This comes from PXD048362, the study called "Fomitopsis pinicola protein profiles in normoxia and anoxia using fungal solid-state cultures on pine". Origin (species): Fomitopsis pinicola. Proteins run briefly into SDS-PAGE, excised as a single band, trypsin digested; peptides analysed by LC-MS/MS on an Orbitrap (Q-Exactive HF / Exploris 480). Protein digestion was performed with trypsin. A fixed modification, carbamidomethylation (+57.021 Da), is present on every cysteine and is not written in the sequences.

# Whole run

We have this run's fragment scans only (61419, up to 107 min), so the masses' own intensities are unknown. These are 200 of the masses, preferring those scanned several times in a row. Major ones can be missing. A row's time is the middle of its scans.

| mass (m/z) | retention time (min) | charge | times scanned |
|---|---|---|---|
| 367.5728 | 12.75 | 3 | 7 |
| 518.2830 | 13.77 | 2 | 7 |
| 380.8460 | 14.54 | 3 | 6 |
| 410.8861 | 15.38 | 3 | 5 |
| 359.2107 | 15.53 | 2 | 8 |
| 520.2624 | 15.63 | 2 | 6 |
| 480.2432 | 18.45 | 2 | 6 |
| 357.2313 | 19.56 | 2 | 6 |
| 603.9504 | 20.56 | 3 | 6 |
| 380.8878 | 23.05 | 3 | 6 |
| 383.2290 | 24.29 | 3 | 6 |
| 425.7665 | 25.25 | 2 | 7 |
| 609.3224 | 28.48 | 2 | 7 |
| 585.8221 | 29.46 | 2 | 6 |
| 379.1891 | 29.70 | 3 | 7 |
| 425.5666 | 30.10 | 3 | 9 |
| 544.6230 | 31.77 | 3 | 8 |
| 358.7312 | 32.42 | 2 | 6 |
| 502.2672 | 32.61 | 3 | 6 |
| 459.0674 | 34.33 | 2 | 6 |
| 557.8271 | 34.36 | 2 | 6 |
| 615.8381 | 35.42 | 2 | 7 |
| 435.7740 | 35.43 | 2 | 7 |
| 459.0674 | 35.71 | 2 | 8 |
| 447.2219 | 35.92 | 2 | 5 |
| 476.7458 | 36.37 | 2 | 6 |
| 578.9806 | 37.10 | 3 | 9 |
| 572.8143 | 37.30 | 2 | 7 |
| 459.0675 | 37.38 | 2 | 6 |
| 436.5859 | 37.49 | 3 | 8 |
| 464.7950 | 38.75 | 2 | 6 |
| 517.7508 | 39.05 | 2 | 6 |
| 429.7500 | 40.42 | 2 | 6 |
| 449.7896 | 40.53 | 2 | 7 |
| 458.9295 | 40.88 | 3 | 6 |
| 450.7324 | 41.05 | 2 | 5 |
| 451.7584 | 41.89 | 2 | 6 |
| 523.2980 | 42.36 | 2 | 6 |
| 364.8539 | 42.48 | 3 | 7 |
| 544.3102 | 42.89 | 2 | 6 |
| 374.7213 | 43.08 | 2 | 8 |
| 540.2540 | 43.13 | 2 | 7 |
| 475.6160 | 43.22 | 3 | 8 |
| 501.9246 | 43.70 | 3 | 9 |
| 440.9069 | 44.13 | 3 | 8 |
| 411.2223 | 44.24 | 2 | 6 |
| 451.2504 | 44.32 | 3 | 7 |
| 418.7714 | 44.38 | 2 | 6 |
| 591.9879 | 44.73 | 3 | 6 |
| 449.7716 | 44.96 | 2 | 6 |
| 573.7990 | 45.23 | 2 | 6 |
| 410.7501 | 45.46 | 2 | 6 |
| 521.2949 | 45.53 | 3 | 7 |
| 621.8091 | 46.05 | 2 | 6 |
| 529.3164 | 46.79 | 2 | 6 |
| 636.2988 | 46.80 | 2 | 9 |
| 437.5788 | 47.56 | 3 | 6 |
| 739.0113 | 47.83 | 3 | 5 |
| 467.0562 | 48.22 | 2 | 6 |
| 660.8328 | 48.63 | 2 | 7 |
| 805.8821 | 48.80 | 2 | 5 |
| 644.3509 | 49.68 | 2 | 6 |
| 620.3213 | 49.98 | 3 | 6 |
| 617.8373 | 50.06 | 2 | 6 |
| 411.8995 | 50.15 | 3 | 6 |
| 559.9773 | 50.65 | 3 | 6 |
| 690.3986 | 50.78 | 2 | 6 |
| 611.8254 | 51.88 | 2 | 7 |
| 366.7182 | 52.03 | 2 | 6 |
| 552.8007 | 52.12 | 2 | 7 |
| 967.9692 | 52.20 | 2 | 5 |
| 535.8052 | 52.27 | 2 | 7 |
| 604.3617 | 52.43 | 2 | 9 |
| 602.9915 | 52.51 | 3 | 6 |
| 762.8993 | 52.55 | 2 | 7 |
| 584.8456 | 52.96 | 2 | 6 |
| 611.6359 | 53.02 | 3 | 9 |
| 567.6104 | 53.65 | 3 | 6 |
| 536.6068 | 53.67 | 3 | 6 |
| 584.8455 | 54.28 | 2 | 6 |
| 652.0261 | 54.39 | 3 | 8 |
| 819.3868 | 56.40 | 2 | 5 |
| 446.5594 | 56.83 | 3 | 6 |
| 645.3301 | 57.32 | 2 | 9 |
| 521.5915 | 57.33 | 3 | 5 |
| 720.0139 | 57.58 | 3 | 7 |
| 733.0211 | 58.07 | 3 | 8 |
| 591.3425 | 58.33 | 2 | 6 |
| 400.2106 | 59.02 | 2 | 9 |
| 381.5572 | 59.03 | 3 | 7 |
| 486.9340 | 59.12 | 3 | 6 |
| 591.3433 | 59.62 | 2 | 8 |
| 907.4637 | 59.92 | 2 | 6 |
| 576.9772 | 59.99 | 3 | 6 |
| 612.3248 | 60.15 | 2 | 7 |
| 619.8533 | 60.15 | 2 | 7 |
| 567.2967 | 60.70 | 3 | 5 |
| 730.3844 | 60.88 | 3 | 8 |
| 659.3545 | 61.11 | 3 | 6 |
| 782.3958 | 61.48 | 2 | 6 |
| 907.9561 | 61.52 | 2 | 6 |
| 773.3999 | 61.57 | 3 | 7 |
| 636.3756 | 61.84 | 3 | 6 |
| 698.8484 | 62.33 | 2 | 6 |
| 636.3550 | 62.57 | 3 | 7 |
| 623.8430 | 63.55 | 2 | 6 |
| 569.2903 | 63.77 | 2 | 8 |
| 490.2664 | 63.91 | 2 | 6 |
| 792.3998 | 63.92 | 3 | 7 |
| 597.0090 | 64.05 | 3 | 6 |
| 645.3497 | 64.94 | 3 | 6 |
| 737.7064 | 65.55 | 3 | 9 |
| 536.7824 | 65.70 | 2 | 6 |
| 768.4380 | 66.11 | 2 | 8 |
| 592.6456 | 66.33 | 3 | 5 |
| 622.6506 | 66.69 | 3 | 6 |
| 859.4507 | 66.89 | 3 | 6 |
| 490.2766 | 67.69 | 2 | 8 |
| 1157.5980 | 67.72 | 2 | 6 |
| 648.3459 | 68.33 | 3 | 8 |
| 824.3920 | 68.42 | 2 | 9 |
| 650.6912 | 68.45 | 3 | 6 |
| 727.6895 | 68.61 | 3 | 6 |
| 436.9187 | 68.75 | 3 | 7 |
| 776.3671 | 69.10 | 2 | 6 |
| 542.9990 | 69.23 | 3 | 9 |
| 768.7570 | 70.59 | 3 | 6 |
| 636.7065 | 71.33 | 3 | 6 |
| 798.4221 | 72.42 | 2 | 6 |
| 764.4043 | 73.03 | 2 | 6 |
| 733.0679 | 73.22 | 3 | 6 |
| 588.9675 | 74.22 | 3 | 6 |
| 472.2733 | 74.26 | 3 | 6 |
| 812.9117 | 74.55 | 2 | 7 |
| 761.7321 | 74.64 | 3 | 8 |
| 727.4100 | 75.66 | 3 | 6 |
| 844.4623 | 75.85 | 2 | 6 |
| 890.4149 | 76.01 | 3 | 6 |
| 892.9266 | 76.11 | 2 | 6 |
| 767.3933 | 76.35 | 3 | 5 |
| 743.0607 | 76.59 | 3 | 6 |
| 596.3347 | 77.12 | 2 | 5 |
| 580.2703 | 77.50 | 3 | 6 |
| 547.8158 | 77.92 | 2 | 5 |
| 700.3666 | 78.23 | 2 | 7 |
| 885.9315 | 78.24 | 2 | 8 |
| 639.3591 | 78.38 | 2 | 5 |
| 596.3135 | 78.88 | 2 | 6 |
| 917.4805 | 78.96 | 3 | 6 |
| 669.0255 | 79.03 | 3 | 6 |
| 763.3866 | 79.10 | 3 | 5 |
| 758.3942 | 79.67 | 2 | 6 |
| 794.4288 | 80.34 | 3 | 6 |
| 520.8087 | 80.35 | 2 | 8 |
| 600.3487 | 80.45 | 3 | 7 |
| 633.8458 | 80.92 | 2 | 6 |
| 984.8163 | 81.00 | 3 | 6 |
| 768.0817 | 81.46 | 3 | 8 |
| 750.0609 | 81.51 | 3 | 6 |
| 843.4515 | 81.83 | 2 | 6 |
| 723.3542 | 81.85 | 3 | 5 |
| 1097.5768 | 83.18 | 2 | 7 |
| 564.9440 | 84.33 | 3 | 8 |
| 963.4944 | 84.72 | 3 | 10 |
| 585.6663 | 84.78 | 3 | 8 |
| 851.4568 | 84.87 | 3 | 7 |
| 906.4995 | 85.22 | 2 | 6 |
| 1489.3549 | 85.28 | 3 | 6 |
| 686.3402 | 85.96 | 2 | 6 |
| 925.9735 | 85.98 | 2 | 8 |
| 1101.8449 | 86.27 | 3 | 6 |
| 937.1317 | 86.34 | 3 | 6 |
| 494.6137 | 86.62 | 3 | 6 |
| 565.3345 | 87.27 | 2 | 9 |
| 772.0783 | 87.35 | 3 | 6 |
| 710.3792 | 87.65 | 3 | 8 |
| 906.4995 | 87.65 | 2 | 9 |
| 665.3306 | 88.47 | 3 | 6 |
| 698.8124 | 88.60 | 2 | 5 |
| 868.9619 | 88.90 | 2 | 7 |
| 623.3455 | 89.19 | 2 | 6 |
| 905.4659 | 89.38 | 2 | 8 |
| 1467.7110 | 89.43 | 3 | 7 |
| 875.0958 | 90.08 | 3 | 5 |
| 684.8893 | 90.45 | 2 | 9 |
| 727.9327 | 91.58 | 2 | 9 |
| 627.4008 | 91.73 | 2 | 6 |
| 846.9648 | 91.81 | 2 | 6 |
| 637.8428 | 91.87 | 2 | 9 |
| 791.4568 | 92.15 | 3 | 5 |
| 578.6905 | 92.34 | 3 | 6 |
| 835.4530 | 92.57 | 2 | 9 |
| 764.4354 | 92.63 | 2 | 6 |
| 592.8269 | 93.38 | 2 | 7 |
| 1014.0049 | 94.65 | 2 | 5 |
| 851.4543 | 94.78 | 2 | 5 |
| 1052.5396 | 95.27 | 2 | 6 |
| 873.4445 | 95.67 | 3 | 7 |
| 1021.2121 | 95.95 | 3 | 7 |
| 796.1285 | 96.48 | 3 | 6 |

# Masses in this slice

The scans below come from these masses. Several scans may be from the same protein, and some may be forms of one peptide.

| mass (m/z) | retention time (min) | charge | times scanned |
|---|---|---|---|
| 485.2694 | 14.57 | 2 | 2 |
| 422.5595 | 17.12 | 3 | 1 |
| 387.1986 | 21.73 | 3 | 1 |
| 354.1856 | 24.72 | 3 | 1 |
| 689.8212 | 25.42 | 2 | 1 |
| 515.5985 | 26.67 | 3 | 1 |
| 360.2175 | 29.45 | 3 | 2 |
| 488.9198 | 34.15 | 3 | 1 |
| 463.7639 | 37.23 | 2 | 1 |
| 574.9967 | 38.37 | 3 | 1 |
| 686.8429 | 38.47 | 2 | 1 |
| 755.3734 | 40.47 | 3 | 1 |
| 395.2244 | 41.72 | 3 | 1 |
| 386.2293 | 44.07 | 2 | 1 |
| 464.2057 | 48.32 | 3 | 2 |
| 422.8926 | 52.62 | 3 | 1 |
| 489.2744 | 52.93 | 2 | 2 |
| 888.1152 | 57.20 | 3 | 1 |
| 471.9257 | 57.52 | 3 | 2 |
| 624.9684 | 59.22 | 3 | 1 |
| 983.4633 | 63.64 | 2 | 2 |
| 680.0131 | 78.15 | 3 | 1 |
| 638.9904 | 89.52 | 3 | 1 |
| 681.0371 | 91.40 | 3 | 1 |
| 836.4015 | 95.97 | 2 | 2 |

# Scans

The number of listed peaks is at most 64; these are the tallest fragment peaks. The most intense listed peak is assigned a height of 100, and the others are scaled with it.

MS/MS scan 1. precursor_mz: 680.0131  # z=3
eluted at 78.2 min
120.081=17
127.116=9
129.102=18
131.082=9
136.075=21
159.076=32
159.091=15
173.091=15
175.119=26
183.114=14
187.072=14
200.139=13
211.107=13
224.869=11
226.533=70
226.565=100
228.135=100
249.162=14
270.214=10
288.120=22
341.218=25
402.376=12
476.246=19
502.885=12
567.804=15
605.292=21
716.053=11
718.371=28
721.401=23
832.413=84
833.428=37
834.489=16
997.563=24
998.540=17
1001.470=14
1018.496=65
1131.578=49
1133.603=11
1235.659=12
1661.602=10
Possible sequences:
  TGEAETITTHYLAALGAYR (prob. 90%)
Protein: ER lumen protein-retaining receptor (DAEQUDRAFT_726263, A0A165QLV9, Daedalea quercina)
Marked peaks:
ion	m/z
y1+	175.119
y7+	721.401
y8+	834.489
y9+	997.563
y10++	567.804
y11+	1235.659
b2+	159.076
b3+	288.120
a2+	131.082
imm Y	136.075
Apparently also in the isolation window: INLWNLEVSDR (2+), giving b2+ 228.135, b3+ 341.218, y4+ 476.246, y5+ 605.292, y6+ 718.371, y7+ 832.413, y8+ 1018.496, y9+ 1131.578

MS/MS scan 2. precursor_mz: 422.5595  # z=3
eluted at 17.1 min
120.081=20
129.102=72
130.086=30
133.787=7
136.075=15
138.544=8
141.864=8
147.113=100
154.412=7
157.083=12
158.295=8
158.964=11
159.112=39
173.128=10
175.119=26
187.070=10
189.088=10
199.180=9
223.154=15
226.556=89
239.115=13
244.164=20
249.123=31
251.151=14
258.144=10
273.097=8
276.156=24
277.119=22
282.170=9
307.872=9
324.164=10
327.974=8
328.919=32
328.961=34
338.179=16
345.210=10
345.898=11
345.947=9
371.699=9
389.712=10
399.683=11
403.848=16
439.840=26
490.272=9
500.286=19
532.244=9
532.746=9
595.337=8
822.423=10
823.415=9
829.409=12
Possible sequences:
  SVHISPYHTPK (prob. 85%)
  something else (prob. 15%)
Protein: MPN domain-containing protein (FOMPIDRAFT_1051464, S8DZL4, Fomitopsis schrenkii)
Marked peaks:
ion	m/z
y1+	147.113
y2+	244.164
y3+	345.210
y6++	371.699
y7+	829.409
b3+	324.164
y1-H2O+	129.102
y1-NH3+	130.086
a2+	159.112
internal HIS	338.179
imm Y	136.075

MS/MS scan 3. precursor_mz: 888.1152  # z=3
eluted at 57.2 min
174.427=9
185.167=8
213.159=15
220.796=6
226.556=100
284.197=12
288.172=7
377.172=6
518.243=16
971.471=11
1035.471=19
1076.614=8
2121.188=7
Possible sequences:
  LVAVTAETKYPDEPLPETAEVM(+15.99)SR (prob. 60%)
  something else (prob. 40%)
Protein: Oxidative stress survival Svf1-like protein (FOMPIDRAFT_96051, S8G5T7, Fomitopsis schrenkii), if the peptide is right
Marked peaks:
ion	m/z
y9+	1035.471
y9++	518.243
b2+	213.159
b3+	284.197
b10+	1076.614
a2+	185.167

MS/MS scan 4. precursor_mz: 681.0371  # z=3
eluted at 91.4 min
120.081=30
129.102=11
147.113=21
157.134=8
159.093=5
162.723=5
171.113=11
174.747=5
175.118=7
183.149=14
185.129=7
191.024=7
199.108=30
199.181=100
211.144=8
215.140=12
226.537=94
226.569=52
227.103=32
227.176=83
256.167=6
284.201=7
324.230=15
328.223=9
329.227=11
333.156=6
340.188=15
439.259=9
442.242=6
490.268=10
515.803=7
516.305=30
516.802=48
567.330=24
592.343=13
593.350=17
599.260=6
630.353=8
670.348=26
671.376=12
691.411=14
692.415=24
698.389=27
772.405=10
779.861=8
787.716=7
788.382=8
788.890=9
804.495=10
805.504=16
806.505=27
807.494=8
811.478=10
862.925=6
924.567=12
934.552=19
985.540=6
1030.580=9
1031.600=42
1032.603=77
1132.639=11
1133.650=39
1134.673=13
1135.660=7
Possible sequences:
  ALAAYLVPPEGESLVENLR (prob. 45%)
  something else (prob. 55%)
Protein: NAD(P)-binding protein (DAEQUDRAFT_702483, A0A165U0A1, Daedalea quercina), if the peptide is right
Marked peaks:
ion	m/z
y1+	175.118
y5+	630.353
y12++	670.348
y18++	985.540
b2+	185.129
b3+	256.167
b5+	490.268
a2+	157.134

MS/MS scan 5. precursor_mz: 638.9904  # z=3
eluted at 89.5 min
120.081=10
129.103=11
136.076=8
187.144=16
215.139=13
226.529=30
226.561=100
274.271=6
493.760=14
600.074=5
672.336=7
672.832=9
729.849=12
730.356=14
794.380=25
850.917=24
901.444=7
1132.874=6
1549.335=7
Possible sequences:
  LTLEDLEDSWDRGIPR (prob. 90%)
Protein: MPN domain-containing protein (FOMPIDRAFT_1051464, S8DZL4, Fomitopsis schrenkii)
Marked peaks:
ion	m/z
y8++	493.760
y11++	672.336
y12++	729.849
y13++	794.380
y14++	850.917
y15++	901.444
b2+	215.139
a2+	187.144
y11++ iso1	672.832
y12++ iso1	730.356

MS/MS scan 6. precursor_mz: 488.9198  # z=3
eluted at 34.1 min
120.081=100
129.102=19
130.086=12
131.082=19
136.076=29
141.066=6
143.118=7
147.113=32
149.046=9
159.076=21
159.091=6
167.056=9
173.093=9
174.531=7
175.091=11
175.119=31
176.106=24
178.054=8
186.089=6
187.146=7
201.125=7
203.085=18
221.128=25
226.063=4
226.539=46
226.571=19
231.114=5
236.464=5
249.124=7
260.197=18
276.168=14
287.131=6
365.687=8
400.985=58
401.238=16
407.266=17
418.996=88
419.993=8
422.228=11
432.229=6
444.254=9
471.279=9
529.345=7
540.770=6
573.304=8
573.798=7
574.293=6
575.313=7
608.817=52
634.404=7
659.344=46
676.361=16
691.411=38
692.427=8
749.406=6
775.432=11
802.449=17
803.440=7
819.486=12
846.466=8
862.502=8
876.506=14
Possible sequences:
  FTAEESRDLIQR (prob. 99%)
Protein: MPN domain-containing protein (FOMPIDRAFT_1051464, S8DZL4, Fomitopsis schrenkii)
Marked peaks:
ion	m/z
y1+	175.119
y4+	529.345
y7++	444.254
y9++	573.304
y10++	608.817
y11++	659.344
b2+	249.124
b2-H2O+	231.114
a2+	221.128
imm F	120.081

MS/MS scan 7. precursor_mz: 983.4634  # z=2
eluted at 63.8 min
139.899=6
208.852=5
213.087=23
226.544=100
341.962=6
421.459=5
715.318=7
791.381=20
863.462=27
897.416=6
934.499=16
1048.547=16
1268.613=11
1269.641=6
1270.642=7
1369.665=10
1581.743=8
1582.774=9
Possible sequences:
  TAPDPDTGYNAPTELTFR (prob. 90%)
Protein: Oxidative stress survival Svf1-like protein (FOMPIDRAFT_96051, S8G5T7, Fomitopsis schrenkii)
Marked peaks:
ion	m/z
y7+	863.462
y8+	934.499
y9+	1048.547
y11+	1268.613
y12+	1369.665
y14+	1581.743
y14++	791.381
y16++	897.416

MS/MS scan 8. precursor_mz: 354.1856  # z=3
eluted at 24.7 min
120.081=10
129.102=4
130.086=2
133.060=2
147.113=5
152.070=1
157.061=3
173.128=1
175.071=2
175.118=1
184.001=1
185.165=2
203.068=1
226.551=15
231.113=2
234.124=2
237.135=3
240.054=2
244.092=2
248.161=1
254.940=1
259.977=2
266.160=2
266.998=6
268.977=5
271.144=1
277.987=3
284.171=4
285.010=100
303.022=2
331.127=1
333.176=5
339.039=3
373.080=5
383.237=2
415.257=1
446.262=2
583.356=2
Possible sequences:
  SDQFSIVHK (prob. 90%)
Protein: Oxidative stress survival Svf1-like protein (FOMPIDRAFT_96051, S8G5T7, Fomitopsis schrenkii)
Marked peaks:
ion	m/z
y1+	147.113
y2+	284.171
y3+	383.237
y5+	583.356
b2+	203.068
b3+	331.127
y1-H2O+	129.102
y1-NH3+	130.086
y2-H2O+	266.160
a2+	175.071
imm F	120.081

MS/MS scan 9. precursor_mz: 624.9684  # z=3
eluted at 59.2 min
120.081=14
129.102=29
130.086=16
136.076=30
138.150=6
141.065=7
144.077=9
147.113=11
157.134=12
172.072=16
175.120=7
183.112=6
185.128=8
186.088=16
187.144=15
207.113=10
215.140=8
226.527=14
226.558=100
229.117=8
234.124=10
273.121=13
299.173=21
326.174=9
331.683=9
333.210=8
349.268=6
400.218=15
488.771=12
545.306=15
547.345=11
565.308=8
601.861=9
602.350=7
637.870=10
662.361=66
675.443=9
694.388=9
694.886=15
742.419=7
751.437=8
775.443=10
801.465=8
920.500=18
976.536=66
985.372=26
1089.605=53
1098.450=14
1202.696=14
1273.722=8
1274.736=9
Possible sequences:
  AGMSHEEDQLIPNLYR (prob. 90%)
Protein: MPN domain-containing protein (FOMPIDRAFT_1051464, S8DZL4, Fomitopsis schrenkii)
Marked peaks:
ion	m/z
y1+	175.120
y4+	565.308
y5+	662.361
y5++	331.683
y6+	775.443
b9+	985.372
b10+	1098.450
imm Y	136.076
Apparently also in the isolation window: NGTTLNAIIGEDKTLSVK (3+), giving y1+ 147.113, b2+ 172.072, b3+ 273.121, y3+ 333.210, y5+ 547.345, y6+ 675.443, y9+ 976.536, y11+ 1202.696

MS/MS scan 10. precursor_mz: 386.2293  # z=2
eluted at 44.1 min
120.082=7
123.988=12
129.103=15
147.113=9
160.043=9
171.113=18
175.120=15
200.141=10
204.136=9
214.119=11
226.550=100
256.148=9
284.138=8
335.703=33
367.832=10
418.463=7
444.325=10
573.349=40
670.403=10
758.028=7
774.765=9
Possible sequences: unknown

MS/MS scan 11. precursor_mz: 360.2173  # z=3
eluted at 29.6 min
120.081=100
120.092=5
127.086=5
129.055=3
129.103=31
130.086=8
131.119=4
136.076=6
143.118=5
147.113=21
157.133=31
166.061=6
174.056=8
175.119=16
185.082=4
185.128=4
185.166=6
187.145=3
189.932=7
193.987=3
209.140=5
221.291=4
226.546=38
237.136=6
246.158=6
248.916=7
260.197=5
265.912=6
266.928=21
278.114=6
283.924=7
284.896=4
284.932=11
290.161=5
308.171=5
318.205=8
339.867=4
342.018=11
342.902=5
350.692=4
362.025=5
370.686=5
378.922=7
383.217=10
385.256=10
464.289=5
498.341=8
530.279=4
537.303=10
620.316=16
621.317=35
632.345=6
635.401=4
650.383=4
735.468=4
Possible sequences:
  AISATHLPLR (prob. 90%)
Protein: MPN domain-containing protein (FOMPIDRAFT_1051464, S8DZL4, Fomitopsis schrenkii)
Marked peaks:
ion	m/z
y1+	175.119
y3+	385.256
y4+	498.341
y5+	635.401
y5++	318.205
b2+	185.128
a2+	157.133

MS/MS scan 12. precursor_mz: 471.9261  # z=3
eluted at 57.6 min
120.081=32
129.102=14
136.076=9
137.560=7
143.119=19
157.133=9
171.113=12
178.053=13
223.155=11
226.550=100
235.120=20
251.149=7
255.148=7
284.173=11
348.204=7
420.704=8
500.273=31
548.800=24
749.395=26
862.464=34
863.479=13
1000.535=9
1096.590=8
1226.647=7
Possible sequences:
  VAFPHLYNSLPR (prob. 90%)
Protein: MPN domain-containing protein (FOMPIDRAFT_1051464, S8DZL4, Fomitopsis schrenkii)
Marked peaks:
ion	m/z
y6+	749.395
y8++	500.273
y9+	1096.590
y9++	548.800
b2+	171.113
y2-NH3+	255.148
a2+	143.119
internal HL-CO	223.155
internal PH	235.120
internal HL	251.149
internal PHL	348.204
imm F	120.081
imm Y	136.076

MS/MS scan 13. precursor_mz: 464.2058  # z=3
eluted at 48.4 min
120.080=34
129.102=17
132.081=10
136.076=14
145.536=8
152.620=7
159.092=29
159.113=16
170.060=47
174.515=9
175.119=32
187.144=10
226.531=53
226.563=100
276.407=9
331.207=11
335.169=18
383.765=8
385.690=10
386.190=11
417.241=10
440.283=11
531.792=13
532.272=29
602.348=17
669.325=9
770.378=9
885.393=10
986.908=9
Possible sequences:
  WGDFDTHDIER (prob. 99%)
Protein: MPN domain-containing protein (FOMPIDRAFT_1051464, S8DZL4, Fomitopsis schrenkii)
Marked peaks:
ion	m/z
y1+	175.119
y3+	417.241
y4+	532.272
y5+	669.325
y5++	335.169
y6+	770.378
y6++	385.690
y7+	885.393
imm F	120.080
imm W	159.092

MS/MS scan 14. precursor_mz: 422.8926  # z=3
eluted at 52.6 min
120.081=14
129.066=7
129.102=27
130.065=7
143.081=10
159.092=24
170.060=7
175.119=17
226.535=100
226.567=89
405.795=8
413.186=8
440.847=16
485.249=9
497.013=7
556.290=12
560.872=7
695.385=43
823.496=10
Possible sequences:
  AAWDKPLFYR (prob. 99%)
Protein: NADH:flavin oxidoreductase/NADH oxidase N-terminal domain-containing protein (FOMPIDRAFT_1120271, S8E936, Fomitopsis schrenkii)
Marked peaks:
ion	m/z
y1+	175.119
y3+	485.249
y5+	695.385
b2+	143.081
imm F	120.081
imm W	159.092

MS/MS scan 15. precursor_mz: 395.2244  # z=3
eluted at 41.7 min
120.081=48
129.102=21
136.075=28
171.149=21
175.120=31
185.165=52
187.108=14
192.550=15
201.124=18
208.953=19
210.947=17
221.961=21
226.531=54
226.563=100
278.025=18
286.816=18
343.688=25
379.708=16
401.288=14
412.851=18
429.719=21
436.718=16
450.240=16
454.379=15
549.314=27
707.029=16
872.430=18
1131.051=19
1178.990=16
Possible sequences:
  LVVDAHVQFR (prob. 99%)
Protein: MPN domain-containing protein (FOMPIDRAFT_1051464, S8DZL4, Fomitopsis schrenkii)
Marked peaks:
ion	m/z
y1+	175.120
y3+	450.240
y4+	549.314
y5++	343.688
y7+	872.430
y7++	436.718
a2+	185.165
imm F	120.081

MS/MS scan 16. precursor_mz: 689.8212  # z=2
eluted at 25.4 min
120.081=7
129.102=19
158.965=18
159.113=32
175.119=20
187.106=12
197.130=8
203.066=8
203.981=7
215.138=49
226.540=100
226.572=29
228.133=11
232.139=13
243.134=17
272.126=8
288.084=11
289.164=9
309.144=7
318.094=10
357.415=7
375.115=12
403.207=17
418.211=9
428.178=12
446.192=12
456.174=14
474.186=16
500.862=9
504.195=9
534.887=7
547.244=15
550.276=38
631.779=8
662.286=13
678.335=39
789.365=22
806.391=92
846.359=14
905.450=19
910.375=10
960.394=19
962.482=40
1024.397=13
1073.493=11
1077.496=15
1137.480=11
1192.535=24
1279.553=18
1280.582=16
Possible sequences:
  VSDDGVQQFNNR (prob. 99%)
Protein: MPN domain-containing protein (FOMPIDRAFT_1051464, S8DZL4, Fomitopsis schrenkii)
Marked peaks:
ion	m/z
y1+	175.119
y2+	289.164
y3+	403.207
y4+	550.276
y5+	678.335
y6+	806.391
y7+	905.450
y8+	962.482
y9+	1077.496
y10+	1192.535
y11+	1279.553
b2+	187.106
b5+	474.186
y6-NH3+	789.365
y11-NH3++	631.779
b5-H2O+	456.174
a2+	159.113
internal SD	203.066
internal VQ	228.133
internal DGV	272.126
internal DDG	288.084
internal SDD	318.094
internal SDDG	375.115
imm F	120.081

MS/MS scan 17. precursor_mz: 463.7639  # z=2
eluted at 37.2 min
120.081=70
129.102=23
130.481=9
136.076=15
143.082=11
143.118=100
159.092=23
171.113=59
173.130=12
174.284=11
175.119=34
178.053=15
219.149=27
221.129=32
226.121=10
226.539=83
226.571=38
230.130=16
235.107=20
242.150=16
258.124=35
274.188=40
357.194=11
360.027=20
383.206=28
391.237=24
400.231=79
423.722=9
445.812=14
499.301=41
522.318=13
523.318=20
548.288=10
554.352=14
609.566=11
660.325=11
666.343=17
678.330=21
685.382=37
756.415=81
Possible sequences:
  AVAWVPQR (prob. 99%)
Protein: MPN domain-containing protein (FOMPIDRAFT_1051464, S8DZL4, Fomitopsis schrenkii)
Marked peaks:
ion	m/z
y1+	175.119
y3+	400.231
y4+	499.301
y5+	685.382
y6+	756.415
b2+	171.113
b3+	242.150
y3-NH3+	383.206
a2+	143.118
internal PQ	226.121
internal AW-CO	230.130
internal AW	258.124
internal VAW	357.194
imm W	159.092

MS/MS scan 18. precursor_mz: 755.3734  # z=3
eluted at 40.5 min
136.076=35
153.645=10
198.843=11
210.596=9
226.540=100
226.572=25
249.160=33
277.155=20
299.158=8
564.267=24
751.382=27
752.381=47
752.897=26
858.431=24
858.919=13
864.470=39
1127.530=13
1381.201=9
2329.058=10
Possible sequences:
  YLSANPDPTNNNVIGYNNKR (prob. 90%)
Protein: MPN domain-containing protein (FOMPIDRAFT_1051464, S8DZL4, Fomitopsis schrenkii)
Marked peaks:
ion	m/z
y6+	751.382
y7+	864.470
y13++	752.381
y15++	858.431
b2+	277.155
a2+	249.160
imm Y	136.076

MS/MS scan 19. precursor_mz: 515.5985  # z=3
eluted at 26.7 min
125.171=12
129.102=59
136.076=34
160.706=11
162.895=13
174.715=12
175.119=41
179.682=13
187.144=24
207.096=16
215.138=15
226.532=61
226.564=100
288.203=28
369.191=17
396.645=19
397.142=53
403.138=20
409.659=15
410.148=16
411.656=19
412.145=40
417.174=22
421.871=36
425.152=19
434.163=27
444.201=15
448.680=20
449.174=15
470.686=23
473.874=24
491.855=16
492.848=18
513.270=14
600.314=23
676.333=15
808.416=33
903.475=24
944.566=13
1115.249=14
Possible sequences:
  QRVESHYDLELR (prob. 90%)
Protein: MPN domain-containing protein (FOMPIDRAFT_1051464, S8DZL4, Fomitopsis schrenkii)
Marked peaks:
ion	m/z
y1+	175.119
y2+	288.203
y6+	808.416
b4+	513.270
b5+	600.314
b6++	369.191
imm Y	136.076

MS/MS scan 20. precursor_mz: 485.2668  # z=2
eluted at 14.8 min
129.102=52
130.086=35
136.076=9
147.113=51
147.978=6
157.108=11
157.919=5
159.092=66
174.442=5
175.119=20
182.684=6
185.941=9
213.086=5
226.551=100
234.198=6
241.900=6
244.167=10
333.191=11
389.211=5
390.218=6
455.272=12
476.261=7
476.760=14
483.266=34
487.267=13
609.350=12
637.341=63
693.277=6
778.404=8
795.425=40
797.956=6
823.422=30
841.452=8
Possible sequences:
  RPASAPGWK (prob. 90%)
Protein: Oxidative stress survival Svf1-like protein (FOMPIDRAFT_96051, S8G5T7, Fomitopsis schrenkii)
Marked peaks:
ion	m/z
y1+	147.113
y2+	333.191
y3+	390.218
y4+	487.267
b5+	483.266
b7+	637.341
b8+	823.422
y1-H2O+	129.102
y1-NH3+	130.086
y8-H2O+	795.425
a5+	455.272
a7+	609.350
parent-H2O++	476.261
parent-NH3++	476.760
imm W	159.092

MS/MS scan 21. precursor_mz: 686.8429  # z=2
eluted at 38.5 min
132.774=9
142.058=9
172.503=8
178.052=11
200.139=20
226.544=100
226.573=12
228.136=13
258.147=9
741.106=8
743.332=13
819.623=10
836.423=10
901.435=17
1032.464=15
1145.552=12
Possible sequences:
  QVLMSSGSTTFSK (prob. 90%)
Protein: MPN domain-containing protein (FOMPIDRAFT_1051464, S8DZL4, Fomitopsis schrenkii)
Marked peaks:
ion	m/z
y9+	901.435
y10+	1032.464
y11+	1145.552
b2+	228.136
a2+	200.139

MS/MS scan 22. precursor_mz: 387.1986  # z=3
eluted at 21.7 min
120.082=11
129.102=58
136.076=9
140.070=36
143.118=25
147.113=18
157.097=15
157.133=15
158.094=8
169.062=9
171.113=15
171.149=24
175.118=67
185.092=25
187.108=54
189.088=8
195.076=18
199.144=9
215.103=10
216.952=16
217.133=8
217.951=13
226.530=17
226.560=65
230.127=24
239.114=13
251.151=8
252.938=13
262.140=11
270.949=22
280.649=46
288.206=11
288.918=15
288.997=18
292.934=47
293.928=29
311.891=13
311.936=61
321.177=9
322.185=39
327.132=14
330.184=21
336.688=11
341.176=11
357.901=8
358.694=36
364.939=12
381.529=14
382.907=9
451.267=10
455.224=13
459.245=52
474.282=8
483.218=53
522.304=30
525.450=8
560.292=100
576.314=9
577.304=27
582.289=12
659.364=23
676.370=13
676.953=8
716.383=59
Possible sequences:
  QTDVGVTHFR (prob. 99%)
Protein: MPN domain-containing protein (FOMPIDRAFT_1051464, S8DZL4, Fomitopsis schrenkii)
Marked peaks:
ion	m/z
y1+	175.118
y2+	322.185
y3+	459.245
y3++	230.127
y4+	560.292
y4++	280.649
y5+	659.364
y5++	330.184
y6+	716.383
y6++	358.694
y1-NH3+	158.094
y5-H2O++	321.177
b3-H2O+	327.132
b5-H2O+	483.218
b6-H2O+	582.289
imm F	120.082

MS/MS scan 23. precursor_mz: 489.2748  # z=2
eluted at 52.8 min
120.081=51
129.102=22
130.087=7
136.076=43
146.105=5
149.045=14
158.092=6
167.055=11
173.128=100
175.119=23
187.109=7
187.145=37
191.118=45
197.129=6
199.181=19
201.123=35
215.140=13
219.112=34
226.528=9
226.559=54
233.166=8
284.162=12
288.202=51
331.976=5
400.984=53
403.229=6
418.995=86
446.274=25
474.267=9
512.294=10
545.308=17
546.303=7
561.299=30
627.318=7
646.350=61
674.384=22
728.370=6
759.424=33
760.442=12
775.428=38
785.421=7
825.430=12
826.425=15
Possible sequences:
  AFITAADLR (prob. 99%)
Protein: MPN domain-containing protein (FOMPIDRAFT_1051464, S8DZL4, Fomitopsis schrenkii)
Marked peaks:
ion	m/z
y1+	175.119
y2+	288.202
y3+	403.229
y4+	474.267
y5+	545.308
y6+	646.350
b2+	219.112
y1-NH3+	158.092
b8-H2O+	785.421
a2+	191.118
imm F	120.081

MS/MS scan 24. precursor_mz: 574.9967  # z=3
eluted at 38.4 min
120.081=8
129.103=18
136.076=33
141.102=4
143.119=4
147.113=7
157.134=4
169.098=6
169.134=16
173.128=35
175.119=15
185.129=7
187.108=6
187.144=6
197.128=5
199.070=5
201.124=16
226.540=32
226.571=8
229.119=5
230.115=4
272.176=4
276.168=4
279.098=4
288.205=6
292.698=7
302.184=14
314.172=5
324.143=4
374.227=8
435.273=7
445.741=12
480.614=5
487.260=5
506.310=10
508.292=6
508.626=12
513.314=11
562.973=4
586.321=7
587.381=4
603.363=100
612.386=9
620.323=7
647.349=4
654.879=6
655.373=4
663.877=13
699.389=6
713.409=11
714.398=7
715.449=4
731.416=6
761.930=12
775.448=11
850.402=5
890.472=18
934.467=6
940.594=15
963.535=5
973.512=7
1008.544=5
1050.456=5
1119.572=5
Possible sequences:
  SLPVEEQPKQVIVTR (prob. 99%)
Protein: MPN domain-containing protein (FOMPIDRAFT_1051464, S8DZL4, Fomitopsis schrenkii)
Marked peaks:
ion	m/z
y1+	175.119
y2+	276.168
y5+	587.381
y6+	715.449
y8+	940.594
y11++	663.877
y12++	713.409
y13++	761.930
y13+++	508.292
b2+	201.124
b9+	1008.544
y11-H2O++	654.879
b10-NH3+	1119.572
a2+	173.128
Apparently also in the isolation window: KRVEVYDTQPAFLR (3+), giving y2+ 288.205, y3+ 435.273, y4+ 506.310, b4+ 513.314, y5+ 603.363, b5+ 612.386, b6+ 775.448, b7+ 890.472

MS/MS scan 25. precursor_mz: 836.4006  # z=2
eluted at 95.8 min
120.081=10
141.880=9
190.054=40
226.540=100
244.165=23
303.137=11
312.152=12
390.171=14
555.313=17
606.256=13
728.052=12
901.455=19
Possible sequences:
  (+42.01)-M(+15.99)LSSFFSTSAPVDPK (prob. 90%)
Protein: Oxidative stress survival Svf1-like protein (FOMPIDRAFT_96051, S8G5T7, Fomitopsis schrenkii)
Marked peaks:
ion	m/z
y2+	244.165
y5+	555.313
y9+	901.455
b1+	190.054
b2+	303.137
b3+	390.171
b5-H2O+	606.256
imm F	120.081

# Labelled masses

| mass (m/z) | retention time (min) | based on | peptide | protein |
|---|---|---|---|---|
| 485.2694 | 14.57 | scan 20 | RPASAPGWK | Oxidative stress survival Svf1-like protein (S8G5T7) |
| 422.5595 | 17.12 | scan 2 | SVHISPYHTPK | MPN domain-containing protein (S8DZL4) |
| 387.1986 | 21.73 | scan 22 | QTDVGVTHFR | MPN domain-containing protein (S8DZL4) |
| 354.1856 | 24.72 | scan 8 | SDQFSIVHK | Oxidative stress survival Svf1-like protein (S8G5T7) |
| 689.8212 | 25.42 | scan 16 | VSDDGVQQFNNR | MPN domain-containing protein (S8DZL4) |
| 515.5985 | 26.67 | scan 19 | QRVESHYDLELR | MPN domain-containing protein (S8DZL4) |
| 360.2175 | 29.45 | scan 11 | AISATHLPLR | MPN domain-containing protein (S8DZL4) |
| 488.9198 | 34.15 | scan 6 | FTAEESRDLIQR | MPN domain-containing protein (S8DZL4) |
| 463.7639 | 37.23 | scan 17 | AVAWVPQR | MPN domain-containing protein (S8DZL4) |
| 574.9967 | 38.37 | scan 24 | SLPVEEQPKQVIVTR | MPN domain-containing protein (S8DZL4) |
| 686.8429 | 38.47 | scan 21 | QVLMSSGSTTFSK | MPN domain-containing protein (S8DZL4) |
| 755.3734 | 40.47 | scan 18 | YLSANPDPTNNNVIGYNNKR | MPN domain-containing protein (S8DZL4) |
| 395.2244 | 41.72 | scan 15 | LVVDAHVQFR | MPN domain-containing protein (S8DZL4) |
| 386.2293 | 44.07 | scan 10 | unknown | - |
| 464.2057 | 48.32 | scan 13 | WGDFDTHDIER | MPN domain-containing protein (S8DZL4) |
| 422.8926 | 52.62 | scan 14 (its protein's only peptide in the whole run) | AAWDKPLFYR | NADH:flavin oxidoreductase/NADH oxidase N-terminal domain-containing protein (S8E936) (rests on one peptide) |
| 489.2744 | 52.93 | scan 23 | AFITAADLR | MPN domain-containing protein (S8DZL4) |
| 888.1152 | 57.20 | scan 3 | LVAVTAETKYPDEPLPETAEVM(+15.99)SR (uncertain) | Oxidative stress survival Svf1-like protein (S8G5T7), if the peptide is right |
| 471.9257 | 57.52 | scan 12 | VAFPHLYNSLPR | MPN domain-containing protein (S8DZL4) |
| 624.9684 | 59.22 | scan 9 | AGMSHEEDQLIPNLYR | MPN domain-containing protein (S8DZL4) |
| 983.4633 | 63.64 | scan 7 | TAPDPDTGYNAPTELTFR | Oxidative stress survival Svf1-like protein (S8G5T7) |
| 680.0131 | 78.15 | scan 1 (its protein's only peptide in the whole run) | TGEAETITTHYLAALGAYR | ER lumen protein-retaining receptor (A0A165QLV9) (rests on one peptide) |
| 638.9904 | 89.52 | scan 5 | LTLEDLEDSWDRGIPR | MPN domain-containing protein (S8DZL4) |
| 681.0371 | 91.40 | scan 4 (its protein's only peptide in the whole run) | ALAAYLVPPEGESLVENLR (only a guess) | NAD(P)-binding protein (A0A165U0A1), if the peptide is right (rests on one peptide) |
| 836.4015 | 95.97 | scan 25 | (+42.01)-M(+15.99)LSSFFSTSAPVDPK | Oxidative stress survival Svf1-like protein (S8G5T7) |

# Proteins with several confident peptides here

- Scans 2, 5, 6, 9, 11, 12, 13, 15, 16, 17, 18, 19, 21, 22, 23 and 24: 16 peptides of MPN domain-containing protein (FOMPIDRAFT_1051464, S8DZL4, Fomitopsis schrenkii). These scans cover residues 318-340, 571-580, 690-701, 1102-1133, 1234-1245, 1248-1260, 1347-1372, 1405-1420, 1670-1680, 1853-1867, 2079-2088, 2117-2125 and 2148-2155 of its 2339 residues.
- Scans 7, 8, 20 and 25: 4 peptides of Oxidative stress survival Svf1-like protein (FOMPIDRAFT_96051, S8G5T7, Fomitopsis schrenkii). These scans cover residues 1-15, 119-127, 156-164 and 310-327 of its 425 residues. Scan 3 may belong here too.